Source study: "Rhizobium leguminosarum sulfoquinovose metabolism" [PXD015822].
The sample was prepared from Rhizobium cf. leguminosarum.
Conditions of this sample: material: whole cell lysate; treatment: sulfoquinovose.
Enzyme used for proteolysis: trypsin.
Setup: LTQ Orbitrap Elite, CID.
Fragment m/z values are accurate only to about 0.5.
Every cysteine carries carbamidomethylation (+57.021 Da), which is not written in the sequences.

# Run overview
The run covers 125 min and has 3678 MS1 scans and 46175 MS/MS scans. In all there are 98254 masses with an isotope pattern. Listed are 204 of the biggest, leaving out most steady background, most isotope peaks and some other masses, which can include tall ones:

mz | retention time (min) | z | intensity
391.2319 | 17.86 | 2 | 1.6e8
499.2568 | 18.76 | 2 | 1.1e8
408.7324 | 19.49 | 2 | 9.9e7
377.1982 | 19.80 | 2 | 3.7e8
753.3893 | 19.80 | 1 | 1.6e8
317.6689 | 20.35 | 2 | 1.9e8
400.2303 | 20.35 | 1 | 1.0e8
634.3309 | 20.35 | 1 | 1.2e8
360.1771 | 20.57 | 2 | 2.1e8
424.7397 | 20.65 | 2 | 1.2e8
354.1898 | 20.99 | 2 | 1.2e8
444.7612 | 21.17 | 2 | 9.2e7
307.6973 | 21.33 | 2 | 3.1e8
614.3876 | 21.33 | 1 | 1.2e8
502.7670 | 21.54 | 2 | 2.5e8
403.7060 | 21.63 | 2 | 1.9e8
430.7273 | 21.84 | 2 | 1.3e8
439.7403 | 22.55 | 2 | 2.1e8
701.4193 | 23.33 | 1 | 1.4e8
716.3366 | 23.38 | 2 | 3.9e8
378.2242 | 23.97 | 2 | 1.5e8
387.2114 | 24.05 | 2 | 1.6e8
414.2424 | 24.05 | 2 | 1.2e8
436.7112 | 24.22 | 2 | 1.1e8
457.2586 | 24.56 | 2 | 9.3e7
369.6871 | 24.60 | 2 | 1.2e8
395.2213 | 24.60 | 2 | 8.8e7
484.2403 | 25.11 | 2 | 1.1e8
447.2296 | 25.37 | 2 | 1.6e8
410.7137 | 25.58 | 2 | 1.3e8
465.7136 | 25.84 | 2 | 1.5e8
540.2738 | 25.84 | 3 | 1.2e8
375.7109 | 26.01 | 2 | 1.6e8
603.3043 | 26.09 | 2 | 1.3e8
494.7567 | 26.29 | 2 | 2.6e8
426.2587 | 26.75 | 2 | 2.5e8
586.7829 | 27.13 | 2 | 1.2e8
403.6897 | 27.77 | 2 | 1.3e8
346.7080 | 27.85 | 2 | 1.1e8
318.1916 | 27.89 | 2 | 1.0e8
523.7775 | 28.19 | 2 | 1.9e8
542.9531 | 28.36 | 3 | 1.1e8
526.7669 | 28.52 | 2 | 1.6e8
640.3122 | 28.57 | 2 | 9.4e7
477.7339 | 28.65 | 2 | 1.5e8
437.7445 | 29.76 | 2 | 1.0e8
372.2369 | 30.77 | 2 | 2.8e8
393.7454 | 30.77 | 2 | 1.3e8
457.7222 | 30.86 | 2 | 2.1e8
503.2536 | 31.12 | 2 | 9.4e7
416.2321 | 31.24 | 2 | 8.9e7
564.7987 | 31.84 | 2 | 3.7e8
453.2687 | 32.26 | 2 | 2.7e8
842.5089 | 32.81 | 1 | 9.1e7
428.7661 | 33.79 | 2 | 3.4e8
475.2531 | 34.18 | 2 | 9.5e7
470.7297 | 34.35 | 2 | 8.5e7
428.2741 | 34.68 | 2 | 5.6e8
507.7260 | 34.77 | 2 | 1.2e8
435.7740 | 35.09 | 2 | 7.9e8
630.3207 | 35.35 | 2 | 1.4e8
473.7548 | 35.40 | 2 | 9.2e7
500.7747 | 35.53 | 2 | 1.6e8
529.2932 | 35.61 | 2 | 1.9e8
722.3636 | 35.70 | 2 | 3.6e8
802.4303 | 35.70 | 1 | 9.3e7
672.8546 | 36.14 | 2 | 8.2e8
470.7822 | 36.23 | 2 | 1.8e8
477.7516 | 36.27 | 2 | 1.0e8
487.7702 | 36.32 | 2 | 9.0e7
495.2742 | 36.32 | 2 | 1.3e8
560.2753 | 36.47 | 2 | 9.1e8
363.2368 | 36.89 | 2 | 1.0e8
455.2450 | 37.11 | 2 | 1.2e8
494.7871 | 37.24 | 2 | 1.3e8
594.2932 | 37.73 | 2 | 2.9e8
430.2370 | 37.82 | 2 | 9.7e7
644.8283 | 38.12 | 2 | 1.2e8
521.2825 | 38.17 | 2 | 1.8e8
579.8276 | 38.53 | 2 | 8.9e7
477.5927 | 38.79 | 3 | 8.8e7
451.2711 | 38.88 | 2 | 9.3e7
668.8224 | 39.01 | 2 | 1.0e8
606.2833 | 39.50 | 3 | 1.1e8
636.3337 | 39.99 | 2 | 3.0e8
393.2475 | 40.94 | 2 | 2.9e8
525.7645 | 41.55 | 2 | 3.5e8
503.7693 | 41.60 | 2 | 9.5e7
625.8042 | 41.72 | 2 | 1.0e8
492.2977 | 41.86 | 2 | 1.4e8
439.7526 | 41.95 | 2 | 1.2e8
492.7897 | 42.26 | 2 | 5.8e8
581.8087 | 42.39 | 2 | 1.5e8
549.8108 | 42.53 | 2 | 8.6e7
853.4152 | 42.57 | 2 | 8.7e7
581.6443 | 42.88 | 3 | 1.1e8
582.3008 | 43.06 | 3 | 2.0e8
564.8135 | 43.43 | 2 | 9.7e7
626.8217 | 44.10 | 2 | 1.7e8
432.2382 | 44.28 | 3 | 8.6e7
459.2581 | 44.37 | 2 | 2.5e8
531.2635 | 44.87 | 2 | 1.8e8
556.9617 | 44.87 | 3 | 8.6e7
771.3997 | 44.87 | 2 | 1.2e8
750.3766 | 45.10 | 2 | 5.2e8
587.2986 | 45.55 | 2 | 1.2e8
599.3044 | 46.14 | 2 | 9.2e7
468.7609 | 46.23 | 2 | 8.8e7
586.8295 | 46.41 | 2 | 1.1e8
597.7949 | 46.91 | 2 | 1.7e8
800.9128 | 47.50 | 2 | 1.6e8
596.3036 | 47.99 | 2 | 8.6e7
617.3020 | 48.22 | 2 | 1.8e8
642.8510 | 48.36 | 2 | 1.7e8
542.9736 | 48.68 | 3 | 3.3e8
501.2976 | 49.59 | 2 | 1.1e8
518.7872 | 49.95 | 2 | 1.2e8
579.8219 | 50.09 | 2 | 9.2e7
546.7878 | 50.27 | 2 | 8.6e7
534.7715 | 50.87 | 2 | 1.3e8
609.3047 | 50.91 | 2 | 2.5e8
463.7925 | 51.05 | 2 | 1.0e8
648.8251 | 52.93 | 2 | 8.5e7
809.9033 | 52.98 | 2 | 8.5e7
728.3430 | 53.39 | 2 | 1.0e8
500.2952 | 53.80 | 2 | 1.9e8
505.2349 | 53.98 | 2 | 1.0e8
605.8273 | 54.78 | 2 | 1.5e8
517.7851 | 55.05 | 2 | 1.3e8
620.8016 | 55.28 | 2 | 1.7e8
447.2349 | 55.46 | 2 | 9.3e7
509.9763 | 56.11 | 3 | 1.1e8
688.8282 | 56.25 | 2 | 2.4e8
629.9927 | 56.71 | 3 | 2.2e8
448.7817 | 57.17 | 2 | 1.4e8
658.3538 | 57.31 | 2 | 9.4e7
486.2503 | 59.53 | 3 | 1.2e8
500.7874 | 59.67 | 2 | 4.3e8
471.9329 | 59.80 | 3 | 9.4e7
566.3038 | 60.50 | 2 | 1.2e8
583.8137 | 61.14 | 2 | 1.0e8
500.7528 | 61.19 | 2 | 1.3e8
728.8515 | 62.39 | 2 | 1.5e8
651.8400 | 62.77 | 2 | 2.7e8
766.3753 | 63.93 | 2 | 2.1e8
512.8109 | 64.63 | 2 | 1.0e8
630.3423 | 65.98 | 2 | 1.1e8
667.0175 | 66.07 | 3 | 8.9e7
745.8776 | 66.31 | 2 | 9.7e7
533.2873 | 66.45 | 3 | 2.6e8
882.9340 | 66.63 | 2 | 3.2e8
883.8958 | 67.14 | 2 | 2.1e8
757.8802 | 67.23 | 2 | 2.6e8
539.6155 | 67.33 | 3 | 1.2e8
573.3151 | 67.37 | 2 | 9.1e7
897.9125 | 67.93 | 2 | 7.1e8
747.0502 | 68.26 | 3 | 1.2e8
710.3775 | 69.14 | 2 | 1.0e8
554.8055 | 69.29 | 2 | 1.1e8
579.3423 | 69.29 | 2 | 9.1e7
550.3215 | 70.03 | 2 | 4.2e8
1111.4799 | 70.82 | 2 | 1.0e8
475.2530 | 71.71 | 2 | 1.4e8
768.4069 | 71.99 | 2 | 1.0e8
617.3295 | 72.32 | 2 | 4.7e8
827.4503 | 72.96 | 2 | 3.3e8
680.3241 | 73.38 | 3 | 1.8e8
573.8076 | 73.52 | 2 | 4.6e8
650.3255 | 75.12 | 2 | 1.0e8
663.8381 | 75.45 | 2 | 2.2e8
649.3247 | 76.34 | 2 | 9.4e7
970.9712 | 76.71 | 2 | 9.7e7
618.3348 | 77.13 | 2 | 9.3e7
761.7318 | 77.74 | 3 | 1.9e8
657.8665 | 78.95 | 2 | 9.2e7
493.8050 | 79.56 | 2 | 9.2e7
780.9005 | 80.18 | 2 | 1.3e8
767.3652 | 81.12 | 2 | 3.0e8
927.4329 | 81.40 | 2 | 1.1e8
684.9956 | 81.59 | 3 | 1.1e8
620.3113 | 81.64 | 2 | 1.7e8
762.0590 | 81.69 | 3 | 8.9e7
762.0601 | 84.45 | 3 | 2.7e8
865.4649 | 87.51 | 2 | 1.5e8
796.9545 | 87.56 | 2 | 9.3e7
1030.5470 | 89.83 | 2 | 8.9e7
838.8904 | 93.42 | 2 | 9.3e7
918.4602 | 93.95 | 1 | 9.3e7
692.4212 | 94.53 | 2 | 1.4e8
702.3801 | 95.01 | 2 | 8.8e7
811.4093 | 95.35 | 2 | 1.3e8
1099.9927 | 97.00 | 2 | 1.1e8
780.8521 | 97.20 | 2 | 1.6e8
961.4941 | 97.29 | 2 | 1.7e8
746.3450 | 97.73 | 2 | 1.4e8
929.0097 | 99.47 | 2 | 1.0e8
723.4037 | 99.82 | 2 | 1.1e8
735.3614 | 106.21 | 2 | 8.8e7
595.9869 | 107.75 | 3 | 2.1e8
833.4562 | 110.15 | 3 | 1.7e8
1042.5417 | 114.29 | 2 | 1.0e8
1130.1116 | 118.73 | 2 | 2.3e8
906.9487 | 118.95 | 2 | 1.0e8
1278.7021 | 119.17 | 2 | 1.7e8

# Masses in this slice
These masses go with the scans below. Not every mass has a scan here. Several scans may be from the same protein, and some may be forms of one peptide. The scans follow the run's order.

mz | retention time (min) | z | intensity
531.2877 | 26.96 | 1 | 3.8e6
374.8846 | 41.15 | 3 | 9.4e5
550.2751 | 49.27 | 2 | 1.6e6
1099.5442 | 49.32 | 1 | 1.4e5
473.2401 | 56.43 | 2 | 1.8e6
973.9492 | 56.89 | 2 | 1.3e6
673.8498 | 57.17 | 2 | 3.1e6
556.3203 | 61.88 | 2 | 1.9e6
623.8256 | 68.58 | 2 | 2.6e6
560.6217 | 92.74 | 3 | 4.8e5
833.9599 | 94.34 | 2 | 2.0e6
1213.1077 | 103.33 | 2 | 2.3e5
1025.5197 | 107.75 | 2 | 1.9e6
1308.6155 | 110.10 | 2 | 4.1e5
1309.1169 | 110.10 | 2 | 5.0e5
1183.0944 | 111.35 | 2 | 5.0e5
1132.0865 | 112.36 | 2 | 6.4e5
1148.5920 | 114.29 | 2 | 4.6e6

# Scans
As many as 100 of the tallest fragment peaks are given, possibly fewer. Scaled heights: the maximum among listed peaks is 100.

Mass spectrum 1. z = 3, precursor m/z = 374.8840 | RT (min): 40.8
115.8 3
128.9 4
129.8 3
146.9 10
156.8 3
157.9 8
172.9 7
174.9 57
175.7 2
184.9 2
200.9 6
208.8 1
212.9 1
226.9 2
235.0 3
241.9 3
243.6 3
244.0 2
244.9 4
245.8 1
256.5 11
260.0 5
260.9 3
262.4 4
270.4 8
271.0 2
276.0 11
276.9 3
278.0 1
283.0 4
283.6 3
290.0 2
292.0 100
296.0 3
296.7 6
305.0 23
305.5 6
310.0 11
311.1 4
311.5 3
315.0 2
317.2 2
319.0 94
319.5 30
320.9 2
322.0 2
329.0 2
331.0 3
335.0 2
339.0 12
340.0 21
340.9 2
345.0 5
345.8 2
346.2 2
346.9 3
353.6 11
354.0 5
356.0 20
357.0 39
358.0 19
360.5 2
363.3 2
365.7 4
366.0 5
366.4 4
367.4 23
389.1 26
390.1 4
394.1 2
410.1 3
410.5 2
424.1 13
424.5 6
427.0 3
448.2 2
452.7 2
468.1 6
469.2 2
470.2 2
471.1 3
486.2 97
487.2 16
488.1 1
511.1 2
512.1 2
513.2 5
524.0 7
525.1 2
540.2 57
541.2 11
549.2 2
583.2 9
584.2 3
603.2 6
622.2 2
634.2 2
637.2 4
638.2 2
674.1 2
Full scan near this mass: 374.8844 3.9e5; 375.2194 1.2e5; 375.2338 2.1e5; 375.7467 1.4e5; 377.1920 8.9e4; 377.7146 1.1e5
Proposed sequence: AFHALPPLTR
Probability: 0.99
Lower-ranked matches: none found
Fragment ions: 174.9 (y1); 276.0 (y2); 389.1 (y3); 486.2 (y4); 583.2 (y5); 292.0 (y5²⁺); 452.7 (y8²⁺); 356.0 (b3); 427.0 (b4); 540.2 (b5); 270.4 (b5²⁺); 637.2 (b6); 319.0 (b6²⁺); 367.4 (b7²⁺); 424.1 (b8²⁺); 200.9 (b2-H2O); 310.0 (b6-H2O²⁺); 390.1 (y3 M+1); 487.2 (y4 M+1); 541.2 (b5 M+1); 584.2 (y5 M+1); 638.2 (b6 M+1)

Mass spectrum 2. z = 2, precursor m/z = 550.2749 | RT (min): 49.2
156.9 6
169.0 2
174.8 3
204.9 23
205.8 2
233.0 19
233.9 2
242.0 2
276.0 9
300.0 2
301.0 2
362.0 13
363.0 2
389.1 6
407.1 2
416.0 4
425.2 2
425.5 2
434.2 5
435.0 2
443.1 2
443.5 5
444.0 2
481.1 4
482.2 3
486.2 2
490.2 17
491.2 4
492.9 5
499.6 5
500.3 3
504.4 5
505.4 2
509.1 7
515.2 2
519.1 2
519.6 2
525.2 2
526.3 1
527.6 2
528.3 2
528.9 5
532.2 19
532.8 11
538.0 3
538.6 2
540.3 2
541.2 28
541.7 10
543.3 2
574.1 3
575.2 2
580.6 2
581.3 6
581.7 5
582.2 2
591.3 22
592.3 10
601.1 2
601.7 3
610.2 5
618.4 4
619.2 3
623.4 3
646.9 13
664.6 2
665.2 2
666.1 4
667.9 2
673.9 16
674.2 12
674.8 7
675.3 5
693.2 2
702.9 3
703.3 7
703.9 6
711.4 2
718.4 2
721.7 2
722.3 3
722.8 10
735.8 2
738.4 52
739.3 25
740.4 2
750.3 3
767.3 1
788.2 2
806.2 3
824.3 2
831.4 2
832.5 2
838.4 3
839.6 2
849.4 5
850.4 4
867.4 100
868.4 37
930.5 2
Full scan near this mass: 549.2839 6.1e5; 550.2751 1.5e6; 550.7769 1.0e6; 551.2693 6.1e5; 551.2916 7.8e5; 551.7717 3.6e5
Proposed sequence: TMEFTTLTR
Probability: 0.99
Lower-ranked matches: none found
Fragment ions: 276.0 (y2); 389.1 (y3); 490.2 (y4); 591.3 (y5); 738.4 (y6); 867.4 (y7); 233.0 (b2); 362.0 (b3); 509.1 (b4); 610.2 (b5); 824.3 (b7); 849.4 (y7-H2O); 693.2 (b6-H2O); 806.2 (b7-H2O); 204.9 (a2); 481.1 (a4); 541.2 (p-H2O²⁺); 363.0 (b3 M+1); 592.3 (y5 M+1); 739.3 (y6 M+1); 868.4 (y7 M+1)

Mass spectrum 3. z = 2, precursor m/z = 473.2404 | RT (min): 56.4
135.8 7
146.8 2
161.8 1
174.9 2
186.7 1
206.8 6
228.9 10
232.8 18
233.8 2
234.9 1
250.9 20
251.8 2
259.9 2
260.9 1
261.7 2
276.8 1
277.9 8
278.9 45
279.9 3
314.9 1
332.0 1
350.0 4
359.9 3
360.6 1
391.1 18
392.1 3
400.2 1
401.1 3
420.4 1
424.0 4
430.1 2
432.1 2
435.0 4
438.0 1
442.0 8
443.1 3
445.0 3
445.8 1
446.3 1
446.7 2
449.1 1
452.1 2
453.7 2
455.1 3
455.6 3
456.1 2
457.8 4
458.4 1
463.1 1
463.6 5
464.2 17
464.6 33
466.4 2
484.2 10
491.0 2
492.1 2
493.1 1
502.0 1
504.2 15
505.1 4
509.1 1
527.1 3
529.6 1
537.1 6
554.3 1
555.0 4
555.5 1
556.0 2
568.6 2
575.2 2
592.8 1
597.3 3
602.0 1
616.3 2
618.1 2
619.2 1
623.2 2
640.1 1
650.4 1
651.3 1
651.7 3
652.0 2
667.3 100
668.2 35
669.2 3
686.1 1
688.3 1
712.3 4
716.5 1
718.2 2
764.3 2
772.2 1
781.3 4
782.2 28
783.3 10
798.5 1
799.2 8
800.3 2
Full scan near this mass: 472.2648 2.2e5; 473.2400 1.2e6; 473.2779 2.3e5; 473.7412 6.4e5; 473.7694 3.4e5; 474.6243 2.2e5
Proposed sequence: YDYLLMK
Probability: 0.99
Lower-ranked matches: none found
Fragment ions: 146.8 (y1); 277.9 (y2); 391.1 (y3); 504.2 (y4); 667.3 (y5); 782.2 (y6); 278.9 (b2); 442.0 (b3); 555.0 (b4); 799.2 (b6); 424.0 (b3-H2O); 537.1 (b4-H2O); 781.3 (b6-H2O); 250.9 (a2); 527.1 (a4); 464.2 (p-H2O²⁺); 392.1 (y3 M+1); 443.1 (b3 M+1); 505.1 (y4 M+1); 783.3 (y6 M+1); 800.3 (b6 M+1)

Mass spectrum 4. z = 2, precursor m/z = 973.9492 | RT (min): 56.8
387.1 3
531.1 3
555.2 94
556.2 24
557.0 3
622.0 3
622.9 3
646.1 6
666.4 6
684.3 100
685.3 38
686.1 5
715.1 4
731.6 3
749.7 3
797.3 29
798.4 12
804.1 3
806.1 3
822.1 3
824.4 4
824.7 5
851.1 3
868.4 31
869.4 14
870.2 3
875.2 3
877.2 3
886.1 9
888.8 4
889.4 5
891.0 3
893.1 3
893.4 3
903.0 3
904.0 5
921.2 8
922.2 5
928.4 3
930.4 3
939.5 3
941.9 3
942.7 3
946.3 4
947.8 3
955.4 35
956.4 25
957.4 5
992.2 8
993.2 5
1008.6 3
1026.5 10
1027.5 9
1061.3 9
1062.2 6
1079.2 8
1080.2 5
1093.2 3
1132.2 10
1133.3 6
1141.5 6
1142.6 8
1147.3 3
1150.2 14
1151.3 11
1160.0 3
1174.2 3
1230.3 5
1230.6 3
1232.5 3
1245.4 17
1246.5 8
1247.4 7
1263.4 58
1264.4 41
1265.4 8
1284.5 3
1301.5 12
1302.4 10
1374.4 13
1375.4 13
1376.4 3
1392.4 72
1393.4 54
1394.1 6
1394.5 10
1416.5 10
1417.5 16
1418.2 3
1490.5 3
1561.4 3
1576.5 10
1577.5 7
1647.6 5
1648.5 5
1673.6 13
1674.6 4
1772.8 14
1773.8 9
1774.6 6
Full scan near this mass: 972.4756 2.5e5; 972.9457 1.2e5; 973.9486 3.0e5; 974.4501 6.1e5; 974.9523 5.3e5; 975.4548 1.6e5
Proposed sequence: VAEACDCDASAIEPAIVR
Probability: 0.99
Lower-ranked matches: none found
Fragment ions: 387.1 (y3); 555.2 (y5); 684.3 (y6); 797.3 (y7); 868.4 (y8); 955.4 (y9); 1026.5 (y10); 1141.5 (y11); 1301.5 (y12); 1416.5 (y13); 1576.5 (y14); 1647.6 (y15); 824.4 (y15²⁺); 888.8 (y16²⁺); 531.1 (b5); 646.1 (b6); 806.1 (b7); 921.2 (b8); 992.2 (b9); 1079.2 (b10); 1150.2 (b11); 1263.4 (b12); 1392.4 (b13); 1673.6 (b16); 1772.8 (b17); 666.4 (y6-H2O); 1284.5 (y12-NH3); 1061.3 (b10-H2O); 1132.2 (b11-H2O); 1245.4 (b12-H2O); 1374.4 (b13-H2O); 893.1 (a8); 556.2 (y5 M+1); 685.3 (y6 M+1); 798.4 (y7 M+1); 869.4 (y8 M+1); 922.2 (b8 M+1); 956.4 (y9 M+1); 993.2 (b9 M+1); 1062.2 (b10-H2O M+1); 1080.2 (b10 M+1); 1133.3 (b11-H2O M+1); 1151.3 (b11 M+1); 1246.5 (b12-H2O M+1); 1264.4 (b12 M+1); 1302.4 (y12 M+1); 1375.4 (b13-H2O M+1); 1393.4 (b13 M+1); 1577.5 (y14 M+1); 1648.5 (y15 M+1); 1674.6 (b16 M+1); 1773.8 (b17 M+1)

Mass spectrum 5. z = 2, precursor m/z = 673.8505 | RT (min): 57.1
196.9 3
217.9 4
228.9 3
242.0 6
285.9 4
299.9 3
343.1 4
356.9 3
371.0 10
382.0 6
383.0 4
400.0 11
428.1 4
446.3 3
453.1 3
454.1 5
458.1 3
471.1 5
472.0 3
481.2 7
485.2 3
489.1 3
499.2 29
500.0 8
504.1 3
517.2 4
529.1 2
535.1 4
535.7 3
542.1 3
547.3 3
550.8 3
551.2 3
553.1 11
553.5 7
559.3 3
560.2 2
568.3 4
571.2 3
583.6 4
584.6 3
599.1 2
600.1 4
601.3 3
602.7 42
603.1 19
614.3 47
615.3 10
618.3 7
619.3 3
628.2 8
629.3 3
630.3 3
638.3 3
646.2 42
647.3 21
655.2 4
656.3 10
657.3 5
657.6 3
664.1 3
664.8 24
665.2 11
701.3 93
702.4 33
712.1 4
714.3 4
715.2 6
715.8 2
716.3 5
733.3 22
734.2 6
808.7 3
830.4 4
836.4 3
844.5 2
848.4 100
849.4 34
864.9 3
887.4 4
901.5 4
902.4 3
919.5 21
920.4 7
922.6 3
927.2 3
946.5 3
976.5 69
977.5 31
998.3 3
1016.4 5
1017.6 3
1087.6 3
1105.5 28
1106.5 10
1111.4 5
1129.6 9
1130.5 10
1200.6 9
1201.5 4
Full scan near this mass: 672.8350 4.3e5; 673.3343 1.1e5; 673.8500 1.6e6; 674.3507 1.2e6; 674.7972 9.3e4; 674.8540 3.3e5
Proposed sequence: AAVEGAFSPADLAK
Probability: 0.99
Lower-ranked matches: none found
Fragment ions: 446.3 (y4); 517.2 (y5); 614.3 (y6); 701.3 (y7); 848.4 (y8); 919.5 (y9); 976.5 (y10); 1105.5 (y11); 553.1 (y11²⁺); 602.7 (y12²⁺); 371.0 (b4); 428.1 (b5); 499.2 (b6); 646.2 (b7); 733.3 (b8); 1016.4 (b11); 1129.6 (b12); 1200.6 (b13); 481.2 (b6-H2O); 628.2 (b7-H2O); 715.2 (b8-H2O); 998.3 (b11-H2O); 1111.4 (b12-H2O); 400.0 (a5); 618.3 (a7); 664.8 (p-H2O²⁺); 500.0 (b6 M+1); 615.3 (y6 M+1); 629.3 (b7-H2O M+1); 647.3 (b7 M+1); 702.4 (y7 M+1); 734.2 (b8 M+1); 849.4 (y8 M+1); 920.4 (y9 M+1); 977.5 (y10 M+1); 1106.5 (y11 M+1); 1201.5 (b13 M+1)

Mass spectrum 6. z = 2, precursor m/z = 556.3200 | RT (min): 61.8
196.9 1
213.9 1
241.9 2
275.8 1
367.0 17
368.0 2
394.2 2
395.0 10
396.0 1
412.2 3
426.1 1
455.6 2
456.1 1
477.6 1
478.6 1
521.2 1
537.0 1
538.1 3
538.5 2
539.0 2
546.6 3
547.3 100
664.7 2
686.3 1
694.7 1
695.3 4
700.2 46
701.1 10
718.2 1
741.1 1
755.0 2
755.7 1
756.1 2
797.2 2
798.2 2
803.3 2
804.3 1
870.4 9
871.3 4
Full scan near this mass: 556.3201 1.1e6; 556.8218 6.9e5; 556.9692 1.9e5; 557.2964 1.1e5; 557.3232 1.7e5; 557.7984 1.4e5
Proposed sequence: no reliable match

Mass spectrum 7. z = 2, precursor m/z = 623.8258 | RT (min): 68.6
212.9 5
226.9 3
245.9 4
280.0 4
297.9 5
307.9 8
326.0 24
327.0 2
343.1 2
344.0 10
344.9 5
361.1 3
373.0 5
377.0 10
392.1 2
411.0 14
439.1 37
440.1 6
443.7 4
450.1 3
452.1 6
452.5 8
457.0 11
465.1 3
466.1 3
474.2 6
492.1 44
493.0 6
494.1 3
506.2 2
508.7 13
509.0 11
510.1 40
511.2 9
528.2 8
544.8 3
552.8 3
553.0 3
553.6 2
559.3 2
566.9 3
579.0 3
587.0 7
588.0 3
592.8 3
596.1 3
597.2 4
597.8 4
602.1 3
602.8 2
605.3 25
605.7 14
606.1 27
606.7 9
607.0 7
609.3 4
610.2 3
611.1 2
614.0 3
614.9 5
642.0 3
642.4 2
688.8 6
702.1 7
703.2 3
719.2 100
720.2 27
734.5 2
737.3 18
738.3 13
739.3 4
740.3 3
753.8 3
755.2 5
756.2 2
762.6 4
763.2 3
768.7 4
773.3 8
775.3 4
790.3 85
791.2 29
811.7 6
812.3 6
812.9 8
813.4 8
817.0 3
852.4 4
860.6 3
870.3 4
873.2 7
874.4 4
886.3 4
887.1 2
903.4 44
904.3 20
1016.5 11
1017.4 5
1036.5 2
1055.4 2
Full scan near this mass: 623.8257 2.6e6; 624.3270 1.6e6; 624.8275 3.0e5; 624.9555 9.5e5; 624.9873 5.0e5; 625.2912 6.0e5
Proposed sequence: ETILANIDMAR
Probability: 0.50
Lower-ranked matches: ETILANLDMAR 0.50
Fragment ions, taking the likeliest candidate: 245.9 (y2); 377.0 (y3); 492.1 (y4); 605.3 (y5); 719.2 (y6); 790.3 (y7); 903.4 (y8); 1016.5 (y9); 508.7 (y9²⁺); 344.0 (b3); 457.0 (b4); 528.2 (b5); 642.4 (b6); 755.2 (b7); 870.3 (b8); 773.3 (y7-NH3); 326.0 (b3-H2O); 439.1 (b4-H2O); 510.1 (b5-H2O); 737.3 (b7-H2O); 852.4 (b8-H2O); 1055.4 (b10-NH3); 440.1 (b4-H2O M+1); 493.0 (y4 M+1); 511.2 (b5-H2O M+1); 720.2 (y6 M+1); 756.2 (b7 M+1); 791.2 (y7 M+1); 904.3 (y8 M+1); 1017.4 (y9 M+1)

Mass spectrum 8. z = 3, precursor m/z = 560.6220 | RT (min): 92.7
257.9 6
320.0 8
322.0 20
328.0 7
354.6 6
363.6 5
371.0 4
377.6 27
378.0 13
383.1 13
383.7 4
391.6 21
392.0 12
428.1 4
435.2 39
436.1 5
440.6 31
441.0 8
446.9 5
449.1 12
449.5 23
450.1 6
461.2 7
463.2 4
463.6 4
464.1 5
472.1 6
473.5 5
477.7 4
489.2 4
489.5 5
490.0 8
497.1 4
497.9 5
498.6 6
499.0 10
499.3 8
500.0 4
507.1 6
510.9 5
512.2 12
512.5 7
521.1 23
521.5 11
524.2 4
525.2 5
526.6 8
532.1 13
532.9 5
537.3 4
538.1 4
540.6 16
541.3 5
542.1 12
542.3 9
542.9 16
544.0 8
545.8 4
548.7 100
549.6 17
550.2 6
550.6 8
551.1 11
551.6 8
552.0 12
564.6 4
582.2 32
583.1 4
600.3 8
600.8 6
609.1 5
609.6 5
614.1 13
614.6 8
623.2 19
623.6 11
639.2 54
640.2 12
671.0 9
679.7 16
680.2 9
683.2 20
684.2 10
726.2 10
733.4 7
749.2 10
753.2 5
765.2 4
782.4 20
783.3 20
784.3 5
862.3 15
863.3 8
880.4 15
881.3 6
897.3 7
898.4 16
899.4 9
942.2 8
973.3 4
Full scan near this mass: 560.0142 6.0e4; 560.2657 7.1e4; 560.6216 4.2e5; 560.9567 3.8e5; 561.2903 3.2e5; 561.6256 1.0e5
Proposed sequence: GDHLFLVDGSGFIFR
Probability: 0.99
Lower-ranked matches: none found
Fragment ions: 322.0 (y2); 435.2 (y3); 582.2 (y4); 639.2 (y5); 726.2 (y6); 783.3 (y7); 898.4 (y8); 683.2 (b6); 782.4 (b7); 391.6 (b7²⁺); 897.3 (b8); 449.1 (b8²⁺); 477.7 (b9²⁺); 521.1 (b10²⁺); 623.2 (b12²⁺); 679.7 (b13²⁺); 512.2 (b10-H2O²⁺); 540.6 (b11-H2O²⁺); 440.6 (y8-H2O²⁺ or b8-H2O²⁺); 436.1 (y3 M+1); 583.1 (y4 M+1); 640.2 (y5 M+1); 684.2 (b6 M+1); 784.3 (y7 M+1); 899.4 (y8 M+1)

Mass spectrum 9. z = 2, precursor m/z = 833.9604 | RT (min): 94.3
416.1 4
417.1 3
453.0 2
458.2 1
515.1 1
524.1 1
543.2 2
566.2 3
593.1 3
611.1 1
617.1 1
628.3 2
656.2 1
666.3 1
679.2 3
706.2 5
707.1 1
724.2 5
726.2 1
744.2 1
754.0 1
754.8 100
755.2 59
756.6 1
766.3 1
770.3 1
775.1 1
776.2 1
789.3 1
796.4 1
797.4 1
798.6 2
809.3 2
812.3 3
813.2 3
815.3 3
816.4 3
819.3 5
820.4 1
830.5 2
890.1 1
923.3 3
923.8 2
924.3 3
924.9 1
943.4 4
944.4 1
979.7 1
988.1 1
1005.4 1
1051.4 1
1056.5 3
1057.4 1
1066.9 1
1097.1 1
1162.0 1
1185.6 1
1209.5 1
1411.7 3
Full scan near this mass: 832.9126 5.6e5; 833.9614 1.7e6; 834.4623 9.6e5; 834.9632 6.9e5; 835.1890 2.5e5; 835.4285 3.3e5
Proposed sequence: SAPPEELIPQFGLIR
Probability: 0.99
Lower-ranked matches: none found
Fragment ions: 416.1 (y7²⁺); 943.4 (y8); 1056.5 (y9); 1411.7 (y12); 754.8 (y13²⁺); 724.2 (b7); 812.3 (y7-H2O); 593.1 (b6-H2O); 706.2 (b7-H2O); 819.3 (b8-H2O); 707.1 (b7-H2O M+1); 820.4 (b8-H2O M+1); 944.4 (y8 M+1); 1057.4 (y9 M+1)

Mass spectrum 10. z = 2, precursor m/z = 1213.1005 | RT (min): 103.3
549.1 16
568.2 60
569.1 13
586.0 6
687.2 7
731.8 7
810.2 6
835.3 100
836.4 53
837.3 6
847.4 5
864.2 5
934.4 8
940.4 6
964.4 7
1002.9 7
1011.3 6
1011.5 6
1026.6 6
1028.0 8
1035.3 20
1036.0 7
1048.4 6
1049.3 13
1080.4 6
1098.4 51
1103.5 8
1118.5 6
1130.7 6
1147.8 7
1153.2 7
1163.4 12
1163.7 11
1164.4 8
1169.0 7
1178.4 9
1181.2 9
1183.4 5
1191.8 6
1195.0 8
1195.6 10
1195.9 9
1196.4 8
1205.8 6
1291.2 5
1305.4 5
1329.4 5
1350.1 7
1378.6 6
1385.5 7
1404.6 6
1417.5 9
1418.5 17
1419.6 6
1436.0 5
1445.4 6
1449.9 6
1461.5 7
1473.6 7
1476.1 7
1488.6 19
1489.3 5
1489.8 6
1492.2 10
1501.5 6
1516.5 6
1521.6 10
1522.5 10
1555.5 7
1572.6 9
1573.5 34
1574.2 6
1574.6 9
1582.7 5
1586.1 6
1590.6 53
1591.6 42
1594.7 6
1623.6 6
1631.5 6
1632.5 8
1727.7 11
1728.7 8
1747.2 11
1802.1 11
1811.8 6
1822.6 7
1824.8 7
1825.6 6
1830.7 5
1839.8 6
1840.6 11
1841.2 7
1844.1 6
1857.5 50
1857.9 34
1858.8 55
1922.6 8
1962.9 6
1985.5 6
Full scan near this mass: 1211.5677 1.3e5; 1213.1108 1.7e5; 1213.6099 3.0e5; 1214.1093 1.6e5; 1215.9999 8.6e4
Proposed sequence: MIDLQAMTGDSVDNVPGIPGIGPK
Probability: 0.85
Lower-ranked matches: anything else 0.15
Fragment ions: 568.2 (y6); 835.3 (y9); 934.4 (y10); 1163.7 (y12); 1521.6 (y16); 1824.8 (y19); 1590.6 (b15); 1857.5 (b18); 1473.6 (b14-H2O); 1572.6 (b15-H2O); 1573.5 (b15-NH3); 1727.7 (b17-NH3); 1839.8 (b18-H2O); 1840.6 (b18-NH3); 569.1 (y6 M+1); 836.4 (y9 M+1); 1522.5 (y16 M+1); 1591.6 (b15 M+1); 1728.7 (b17-NH3 M+1)

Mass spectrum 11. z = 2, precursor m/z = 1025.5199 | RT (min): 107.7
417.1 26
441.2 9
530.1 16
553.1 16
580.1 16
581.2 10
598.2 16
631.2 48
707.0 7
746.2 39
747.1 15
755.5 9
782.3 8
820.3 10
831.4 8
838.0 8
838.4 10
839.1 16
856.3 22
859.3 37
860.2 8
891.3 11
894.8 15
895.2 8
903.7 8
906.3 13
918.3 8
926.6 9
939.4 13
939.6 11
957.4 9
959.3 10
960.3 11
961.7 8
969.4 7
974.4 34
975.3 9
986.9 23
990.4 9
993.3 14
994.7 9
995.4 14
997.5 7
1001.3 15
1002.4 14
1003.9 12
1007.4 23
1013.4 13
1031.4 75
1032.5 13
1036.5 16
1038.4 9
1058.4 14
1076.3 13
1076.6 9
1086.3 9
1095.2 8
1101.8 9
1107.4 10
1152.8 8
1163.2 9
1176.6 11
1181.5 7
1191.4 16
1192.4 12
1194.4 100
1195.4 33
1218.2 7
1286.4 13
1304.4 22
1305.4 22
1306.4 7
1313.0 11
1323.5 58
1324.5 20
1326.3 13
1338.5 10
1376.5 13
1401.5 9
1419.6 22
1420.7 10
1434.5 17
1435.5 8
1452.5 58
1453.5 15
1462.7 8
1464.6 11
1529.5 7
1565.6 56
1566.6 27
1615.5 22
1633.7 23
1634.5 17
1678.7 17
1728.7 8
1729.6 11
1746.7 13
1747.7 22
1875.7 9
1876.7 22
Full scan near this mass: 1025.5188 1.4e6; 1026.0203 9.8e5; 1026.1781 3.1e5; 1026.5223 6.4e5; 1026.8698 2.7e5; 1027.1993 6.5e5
Proposed sequence: TAAQLLEEYGDLDTLLER
Probability: 0.99
Lower-ranked matches: none found
Fragment ions: 417.1 (y3); 530.1 (y4); 631.2 (y5); 746.2 (y6); 859.3 (y7); 974.4 (y8); 1031.4 (y9); 1194.4 (y10); 1323.5 (y11); 1452.5 (y12); 1565.6 (y13); 1678.7 (y14); 903.7 (y15²⁺); 939.4 (y16²⁺); 598.2 (b6); 856.3 (b8); 1076.3 (b10); 1191.4 (b11); 1304.4 (b12); 1419.6 (b13); 1633.7 (b15); 1746.7 (b16); 1875.7 (b17); 1434.5 (y12-H2O); 580.1 (b6-H2O); 1001.3 (b9-H2O); 1058.4 (b10-H2O); 1286.4 (b12-H2O); 1401.5 (b13-H2O); 1728.7 (b16-H2O); 1729.6 (b16-NH3); 747.1 (y6 M+1); 860.2 (y7 M+1); 975.3 (y8 M+1); 1032.5 (y9 M+1); 1192.4 (b11 M+1); 1195.4 (y10 M+1); 1324.5 (y11 M+1); 1420.7 (b13 M+1); 1453.5 (y12 M+1); 1566.6 (y13 M+1)

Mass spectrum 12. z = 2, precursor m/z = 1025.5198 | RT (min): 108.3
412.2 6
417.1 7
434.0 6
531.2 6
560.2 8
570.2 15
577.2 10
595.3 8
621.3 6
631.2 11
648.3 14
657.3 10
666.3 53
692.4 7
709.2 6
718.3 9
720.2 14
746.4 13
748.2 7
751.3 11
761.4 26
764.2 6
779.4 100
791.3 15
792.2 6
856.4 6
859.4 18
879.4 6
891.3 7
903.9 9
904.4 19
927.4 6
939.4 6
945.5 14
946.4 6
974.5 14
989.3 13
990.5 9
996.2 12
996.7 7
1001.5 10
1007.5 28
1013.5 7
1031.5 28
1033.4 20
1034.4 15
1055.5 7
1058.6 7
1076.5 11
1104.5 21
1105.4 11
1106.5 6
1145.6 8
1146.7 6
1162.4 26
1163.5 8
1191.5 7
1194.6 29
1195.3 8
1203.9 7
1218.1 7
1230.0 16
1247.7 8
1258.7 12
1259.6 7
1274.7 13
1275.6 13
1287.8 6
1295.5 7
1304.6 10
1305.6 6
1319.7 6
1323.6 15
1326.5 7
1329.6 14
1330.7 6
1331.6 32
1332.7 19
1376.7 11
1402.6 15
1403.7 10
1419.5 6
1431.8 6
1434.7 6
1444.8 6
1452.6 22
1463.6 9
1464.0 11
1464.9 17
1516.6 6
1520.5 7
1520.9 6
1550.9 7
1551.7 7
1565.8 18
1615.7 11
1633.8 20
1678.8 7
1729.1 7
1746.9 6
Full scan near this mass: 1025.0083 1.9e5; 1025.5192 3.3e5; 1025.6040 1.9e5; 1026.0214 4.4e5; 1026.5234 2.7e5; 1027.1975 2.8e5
Same precursor as scan 11. The peaks in common include scan 11's y9, y10, y11, y12, y13, y14, y15²⁺ and y16²⁺.
Proposed sequence: TAAQLLEEYGDLDTLLER
Probability: 0.99
Lower-ranked matches: none found
Fragment ions: 417.1 (y3); 631.2 (y5); 746.4 (y6); 859.4 (y7); 974.5 (y8); 1031.5 (y9); 1194.6 (y10); 1323.6 (y11); 1452.6 (y12); 1565.8 (y13); 1678.8 (y14); 903.9 (y15²⁺); 939.4 (y16²⁺); 856.4 (b8); 1076.5 (b10); 1191.5 (b11); 1304.6 (b12); 1419.5 (b13); 1633.8 (b15); 1746.9 (b16); 1013.5 (y9-H2O); 1434.7 (y12-H2O); 1001.5 (b9-H2O); 1058.6 (b10-H2O); 1402.6 (b13-NH3); 1615.7 (b15-H2O); 1403.7 (b13-NH3 M+1)

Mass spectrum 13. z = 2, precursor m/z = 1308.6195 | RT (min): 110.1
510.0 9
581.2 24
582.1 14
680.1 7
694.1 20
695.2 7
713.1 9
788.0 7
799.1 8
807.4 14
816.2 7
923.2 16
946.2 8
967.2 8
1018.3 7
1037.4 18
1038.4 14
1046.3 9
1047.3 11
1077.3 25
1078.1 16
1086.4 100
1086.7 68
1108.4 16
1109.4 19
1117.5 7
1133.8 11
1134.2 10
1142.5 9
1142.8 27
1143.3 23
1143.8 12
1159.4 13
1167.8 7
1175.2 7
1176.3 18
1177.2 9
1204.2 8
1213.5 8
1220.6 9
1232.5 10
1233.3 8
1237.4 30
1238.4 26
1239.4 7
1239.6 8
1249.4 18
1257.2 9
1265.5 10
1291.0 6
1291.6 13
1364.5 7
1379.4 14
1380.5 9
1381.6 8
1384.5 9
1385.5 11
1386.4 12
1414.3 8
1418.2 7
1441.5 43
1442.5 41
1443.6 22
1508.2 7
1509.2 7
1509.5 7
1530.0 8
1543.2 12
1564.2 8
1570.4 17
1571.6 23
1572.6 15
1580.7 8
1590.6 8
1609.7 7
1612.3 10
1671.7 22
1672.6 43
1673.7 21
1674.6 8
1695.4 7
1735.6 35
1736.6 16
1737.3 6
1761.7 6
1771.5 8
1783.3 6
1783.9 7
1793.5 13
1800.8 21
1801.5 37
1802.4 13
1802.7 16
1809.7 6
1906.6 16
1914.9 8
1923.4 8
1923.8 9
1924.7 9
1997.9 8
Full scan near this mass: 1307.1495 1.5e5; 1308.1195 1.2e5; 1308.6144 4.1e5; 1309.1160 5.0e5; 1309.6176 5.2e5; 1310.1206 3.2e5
Proposed sequence: AFNLPCIETEGFEADDIIATYAR
Probability: 0.99
Lower-ranked matches: none found
Fragment ions: 510.0 (y4); 581.2 (y5); 694.1 (y6); 807.4 (y7); 1037.4 (y9); 1108.4 (y10); 1237.4 (y11); 1384.5 (y12); 1441.5 (y13); 1671.7 (y15); 1800.8 (y16); 1086.4 (y19²⁺); 1142.5 (y20²⁺); 816.2 (b7); 1046.3 (b9); 1232.5 (b11); 1379.4 (b12); 1809.7 (b16); 1018.3 (a9); 695.2 (y6 M+1); 1038.4 (y9 M+1); 1233.3 (b11 M+1); 1238.4 (y11 M+1); 1380.5 (b12 M+1); 1442.5 (y13 M+1)

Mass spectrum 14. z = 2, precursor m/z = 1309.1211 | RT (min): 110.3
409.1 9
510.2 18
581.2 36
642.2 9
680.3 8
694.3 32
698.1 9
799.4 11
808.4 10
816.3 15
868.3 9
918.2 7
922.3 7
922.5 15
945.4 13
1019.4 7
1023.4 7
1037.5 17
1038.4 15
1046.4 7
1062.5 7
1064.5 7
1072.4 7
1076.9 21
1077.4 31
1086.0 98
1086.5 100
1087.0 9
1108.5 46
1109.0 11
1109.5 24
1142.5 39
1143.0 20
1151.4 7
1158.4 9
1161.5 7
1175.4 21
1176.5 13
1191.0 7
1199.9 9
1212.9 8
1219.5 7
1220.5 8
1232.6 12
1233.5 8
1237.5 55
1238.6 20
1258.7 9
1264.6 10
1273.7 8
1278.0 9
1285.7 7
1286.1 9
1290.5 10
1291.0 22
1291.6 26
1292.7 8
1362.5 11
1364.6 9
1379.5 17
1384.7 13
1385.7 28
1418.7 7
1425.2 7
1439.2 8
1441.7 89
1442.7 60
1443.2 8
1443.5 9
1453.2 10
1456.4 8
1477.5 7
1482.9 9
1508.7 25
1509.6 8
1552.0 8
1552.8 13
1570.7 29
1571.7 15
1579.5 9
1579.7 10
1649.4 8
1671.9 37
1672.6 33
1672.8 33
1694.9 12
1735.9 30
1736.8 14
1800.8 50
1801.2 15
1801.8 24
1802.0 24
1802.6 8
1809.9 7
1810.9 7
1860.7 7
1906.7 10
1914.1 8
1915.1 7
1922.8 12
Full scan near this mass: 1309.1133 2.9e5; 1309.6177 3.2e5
Proposed sequence: AFNLPCIETEGFEADDIIATYAR picked at isotope +1
Probability: 0.99
Lower-ranked matches: none found
Fragment ions: 409.1 (y3); 510.2 (y4); 581.2 (y5); 694.3 (y6); 922.5 (y8); 1037.5 (y9); 1108.5 (y10); 1237.5 (y11); 1384.7 (y12); 1441.7 (y13); 1570.7 (y14); 1671.9 (y15); 1800.8 (y16); 1086.5 (y19²⁺); 1142.5 (y20²⁺); 816.3 (b7); 945.4 (b8); 1046.4 (b9); 1175.4 (b10); 1232.6 (b11); 1379.5 (b12); 1508.7 (b13); 1579.7 (b14); 1809.9 (b16); 1922.8 (b17); 1219.5 (y11-H2O); 1220.5 (y11-NH3); 799.4 (b7-NH3); 1158.4 (b10-NH3); 1362.5 (b12-NH3); 1176.5 (b10 M+1); 1233.5 (b11 M+1); 1238.6 (y11 M+1); 1442.7 (y13 M+1); 1509.6 (b13 M+1); 1571.7 (y14 M+1); 1810.9 (b16 M+1)

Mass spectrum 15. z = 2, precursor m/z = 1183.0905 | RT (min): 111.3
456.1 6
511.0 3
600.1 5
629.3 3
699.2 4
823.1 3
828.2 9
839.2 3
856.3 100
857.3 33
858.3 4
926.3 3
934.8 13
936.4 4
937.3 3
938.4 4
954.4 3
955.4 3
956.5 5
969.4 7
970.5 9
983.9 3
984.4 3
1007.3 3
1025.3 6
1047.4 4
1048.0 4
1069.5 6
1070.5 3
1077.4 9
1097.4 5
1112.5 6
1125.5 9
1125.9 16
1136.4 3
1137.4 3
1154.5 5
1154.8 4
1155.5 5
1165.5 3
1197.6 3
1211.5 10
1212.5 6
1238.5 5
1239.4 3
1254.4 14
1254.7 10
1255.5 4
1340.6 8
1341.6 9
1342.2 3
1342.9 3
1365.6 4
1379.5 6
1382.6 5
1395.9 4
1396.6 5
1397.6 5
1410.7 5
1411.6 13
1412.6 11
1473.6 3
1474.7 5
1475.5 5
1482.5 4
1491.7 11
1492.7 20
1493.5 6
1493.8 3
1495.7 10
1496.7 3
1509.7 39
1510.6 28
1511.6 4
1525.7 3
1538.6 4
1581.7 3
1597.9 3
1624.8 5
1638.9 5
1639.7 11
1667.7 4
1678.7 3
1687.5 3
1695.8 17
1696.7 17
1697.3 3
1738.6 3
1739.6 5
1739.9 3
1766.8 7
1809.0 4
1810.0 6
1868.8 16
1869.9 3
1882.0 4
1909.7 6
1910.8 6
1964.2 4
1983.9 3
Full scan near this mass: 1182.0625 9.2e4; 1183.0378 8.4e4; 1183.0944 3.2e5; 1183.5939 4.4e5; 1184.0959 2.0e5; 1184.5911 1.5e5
Proposed sequence: DGVGDLLGGGLAENQIPMGDALPR
Probability: 0.99
Lower-ranked matches: none found
Fragment ions: 456.1 (y4); 856.3 (y8); 969.4 (y9); 1211.5 (y11); 1340.6 (y12); 1411.6 (y13); 1581.7 (y15); 1638.9 (y16); 1695.8 (y17); 1125.9 (y23²⁺); 954.4 (b11); 1154.5 (b13); 1396.6 (b15); 1509.7 (b16); 1909.7 (b20); 1678.7 (y17-NH3); 936.4 (b11-H2O); 1136.4 (b13-H2O); 1379.5 (b15-NH3); 1491.7 (b16-H2O); 1492.7 (b16-NH3); 1766.8 (a19); 857.3 (y8 M+1); 1212.5 (y11 M+1); 1397.6 (b15 M+1); 1412.6 (y13 M+1); 1493.5 (b16-NH3 M+1); 1510.6 (b16 M+1); 1696.7 (y17 M+1); 1910.8 (b20 M+1)

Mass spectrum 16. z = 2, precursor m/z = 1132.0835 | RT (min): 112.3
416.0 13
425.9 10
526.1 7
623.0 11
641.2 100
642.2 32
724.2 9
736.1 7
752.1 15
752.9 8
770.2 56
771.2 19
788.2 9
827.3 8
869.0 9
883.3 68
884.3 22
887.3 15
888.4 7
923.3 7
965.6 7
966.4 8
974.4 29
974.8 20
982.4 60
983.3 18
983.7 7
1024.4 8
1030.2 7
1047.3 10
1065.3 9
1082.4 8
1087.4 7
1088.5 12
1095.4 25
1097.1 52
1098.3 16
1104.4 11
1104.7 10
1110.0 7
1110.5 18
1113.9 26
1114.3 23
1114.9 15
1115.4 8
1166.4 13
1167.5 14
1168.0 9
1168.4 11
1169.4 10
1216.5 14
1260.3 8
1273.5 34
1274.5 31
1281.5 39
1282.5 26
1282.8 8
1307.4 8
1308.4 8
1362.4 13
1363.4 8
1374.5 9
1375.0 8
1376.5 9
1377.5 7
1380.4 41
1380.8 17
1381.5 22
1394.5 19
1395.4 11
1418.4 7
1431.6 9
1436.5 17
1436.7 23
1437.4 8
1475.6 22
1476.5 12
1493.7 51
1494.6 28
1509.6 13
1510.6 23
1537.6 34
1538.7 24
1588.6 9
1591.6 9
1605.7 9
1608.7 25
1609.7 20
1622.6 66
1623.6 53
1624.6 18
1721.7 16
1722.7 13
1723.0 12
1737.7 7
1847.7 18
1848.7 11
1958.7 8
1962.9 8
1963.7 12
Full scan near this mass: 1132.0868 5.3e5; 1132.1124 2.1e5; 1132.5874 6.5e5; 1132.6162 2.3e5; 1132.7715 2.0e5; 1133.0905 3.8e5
Proposed sequence: TDVPLDLDLDALVLEPQN(+0.98)GPK
Probability: 0.80
Lower-ranked matches: anything else 0.20
Fragment ions: 416.0 (y4); 770.2 (y7); 883.3 (y8); 1095.4 (y10); 1166.4 (y11); 1281.5 (y12); 1394.5 (y13); 1509.6 (y14); 1737.7 (y16); 974.4 (y18²⁺); 1380.4 (b13); 1493.7 (b14); 1847.7 (b17); 1962.9 (b18); 736.1 (b7-H2O); 1362.4 (b13-H2O); 1475.6 (b14-H2O); 641.2 (y6 or b6); 982.4 (y9 or b9); 1622.6 (y15 or b15); 771.2 (y7 M+1); 884.3 (y8 M+1); 1282.5 (y12 M+1); 1363.4 (b13-H2O M+1); 1395.4 (y13 M+1); 1476.5 (b14-H2O M+1); 1494.6 (b14 M+1); 1848.7 (b17 M+1); 1963.7 (b18 M+1)

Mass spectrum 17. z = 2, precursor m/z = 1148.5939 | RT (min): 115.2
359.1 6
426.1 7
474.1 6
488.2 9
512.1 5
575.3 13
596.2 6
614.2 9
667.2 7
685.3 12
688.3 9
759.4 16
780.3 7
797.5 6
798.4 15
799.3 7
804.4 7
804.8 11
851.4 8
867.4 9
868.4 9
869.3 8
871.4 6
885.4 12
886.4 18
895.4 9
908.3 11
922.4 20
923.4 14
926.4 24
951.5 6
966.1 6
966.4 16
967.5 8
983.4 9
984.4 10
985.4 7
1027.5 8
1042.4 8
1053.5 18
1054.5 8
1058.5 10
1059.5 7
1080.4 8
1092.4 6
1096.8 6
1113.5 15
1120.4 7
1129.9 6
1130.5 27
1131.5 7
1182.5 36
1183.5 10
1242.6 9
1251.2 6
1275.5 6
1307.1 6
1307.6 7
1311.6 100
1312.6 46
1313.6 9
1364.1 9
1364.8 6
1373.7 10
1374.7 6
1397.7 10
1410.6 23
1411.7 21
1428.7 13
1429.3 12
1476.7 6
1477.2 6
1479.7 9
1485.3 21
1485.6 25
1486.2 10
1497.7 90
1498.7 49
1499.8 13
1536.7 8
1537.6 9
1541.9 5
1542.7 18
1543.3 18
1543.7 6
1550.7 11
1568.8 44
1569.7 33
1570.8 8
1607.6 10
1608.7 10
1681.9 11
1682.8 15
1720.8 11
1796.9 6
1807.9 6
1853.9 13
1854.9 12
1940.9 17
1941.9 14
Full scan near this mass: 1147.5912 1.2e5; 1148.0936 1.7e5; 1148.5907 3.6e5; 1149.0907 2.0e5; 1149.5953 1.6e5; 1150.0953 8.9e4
Proposed sequence: no reliable match

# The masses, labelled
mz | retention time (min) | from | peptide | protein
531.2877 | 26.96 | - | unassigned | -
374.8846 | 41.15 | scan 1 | AFHALPPLTR | polA
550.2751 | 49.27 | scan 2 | TMEFTTLTR | polA
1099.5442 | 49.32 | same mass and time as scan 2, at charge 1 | TMEFTTLTR | polA
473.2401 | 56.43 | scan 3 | YDYLLMK | a variant or close relative of polA
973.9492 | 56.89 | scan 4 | VAEACDCDASAIEPAIVR | polA
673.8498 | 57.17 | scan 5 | AAVEGAFSPADLAK | a variant or close relative of polA
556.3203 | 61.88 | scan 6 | unassigned | -
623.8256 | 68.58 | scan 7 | ETILANIDMAR (I or L uncertain) | polA
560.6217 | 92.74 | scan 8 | GDHLFLVDGSGFIFR | polA
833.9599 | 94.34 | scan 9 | SAPPEELIPQFGLIR | polA
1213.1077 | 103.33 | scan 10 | MIDLQAMTGDSVDNVPGIPGIGPK | polA
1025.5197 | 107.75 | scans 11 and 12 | TAAQLLEEYGDLDTLLER | polA
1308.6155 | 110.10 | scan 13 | AFNLPCIETEGFEADDIIATYAR | polA
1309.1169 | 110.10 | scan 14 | AFNLPCIETEGFEADDIIATYAR picked at isotope +1 | polA
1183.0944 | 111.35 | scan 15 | DGVGDLLGGGLAENQIPMGDALPR | a variant or close relative of polA
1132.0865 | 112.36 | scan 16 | TDVPLDLDLDALVLEPQN(+0.98)GPK (uncertain) | polA, if the peptide is right
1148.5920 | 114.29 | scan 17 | unassigned | -

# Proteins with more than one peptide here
- Scans 1, 2, 3, 4, 5, 7, 8, 9, 10, 11, 12, 13, 14 and 15: 12 peptides of DNA polymerase I (polA, Q9S1G2, Rhizobium leguminosarum) or of its close relatives. Scan 16 may belong here too.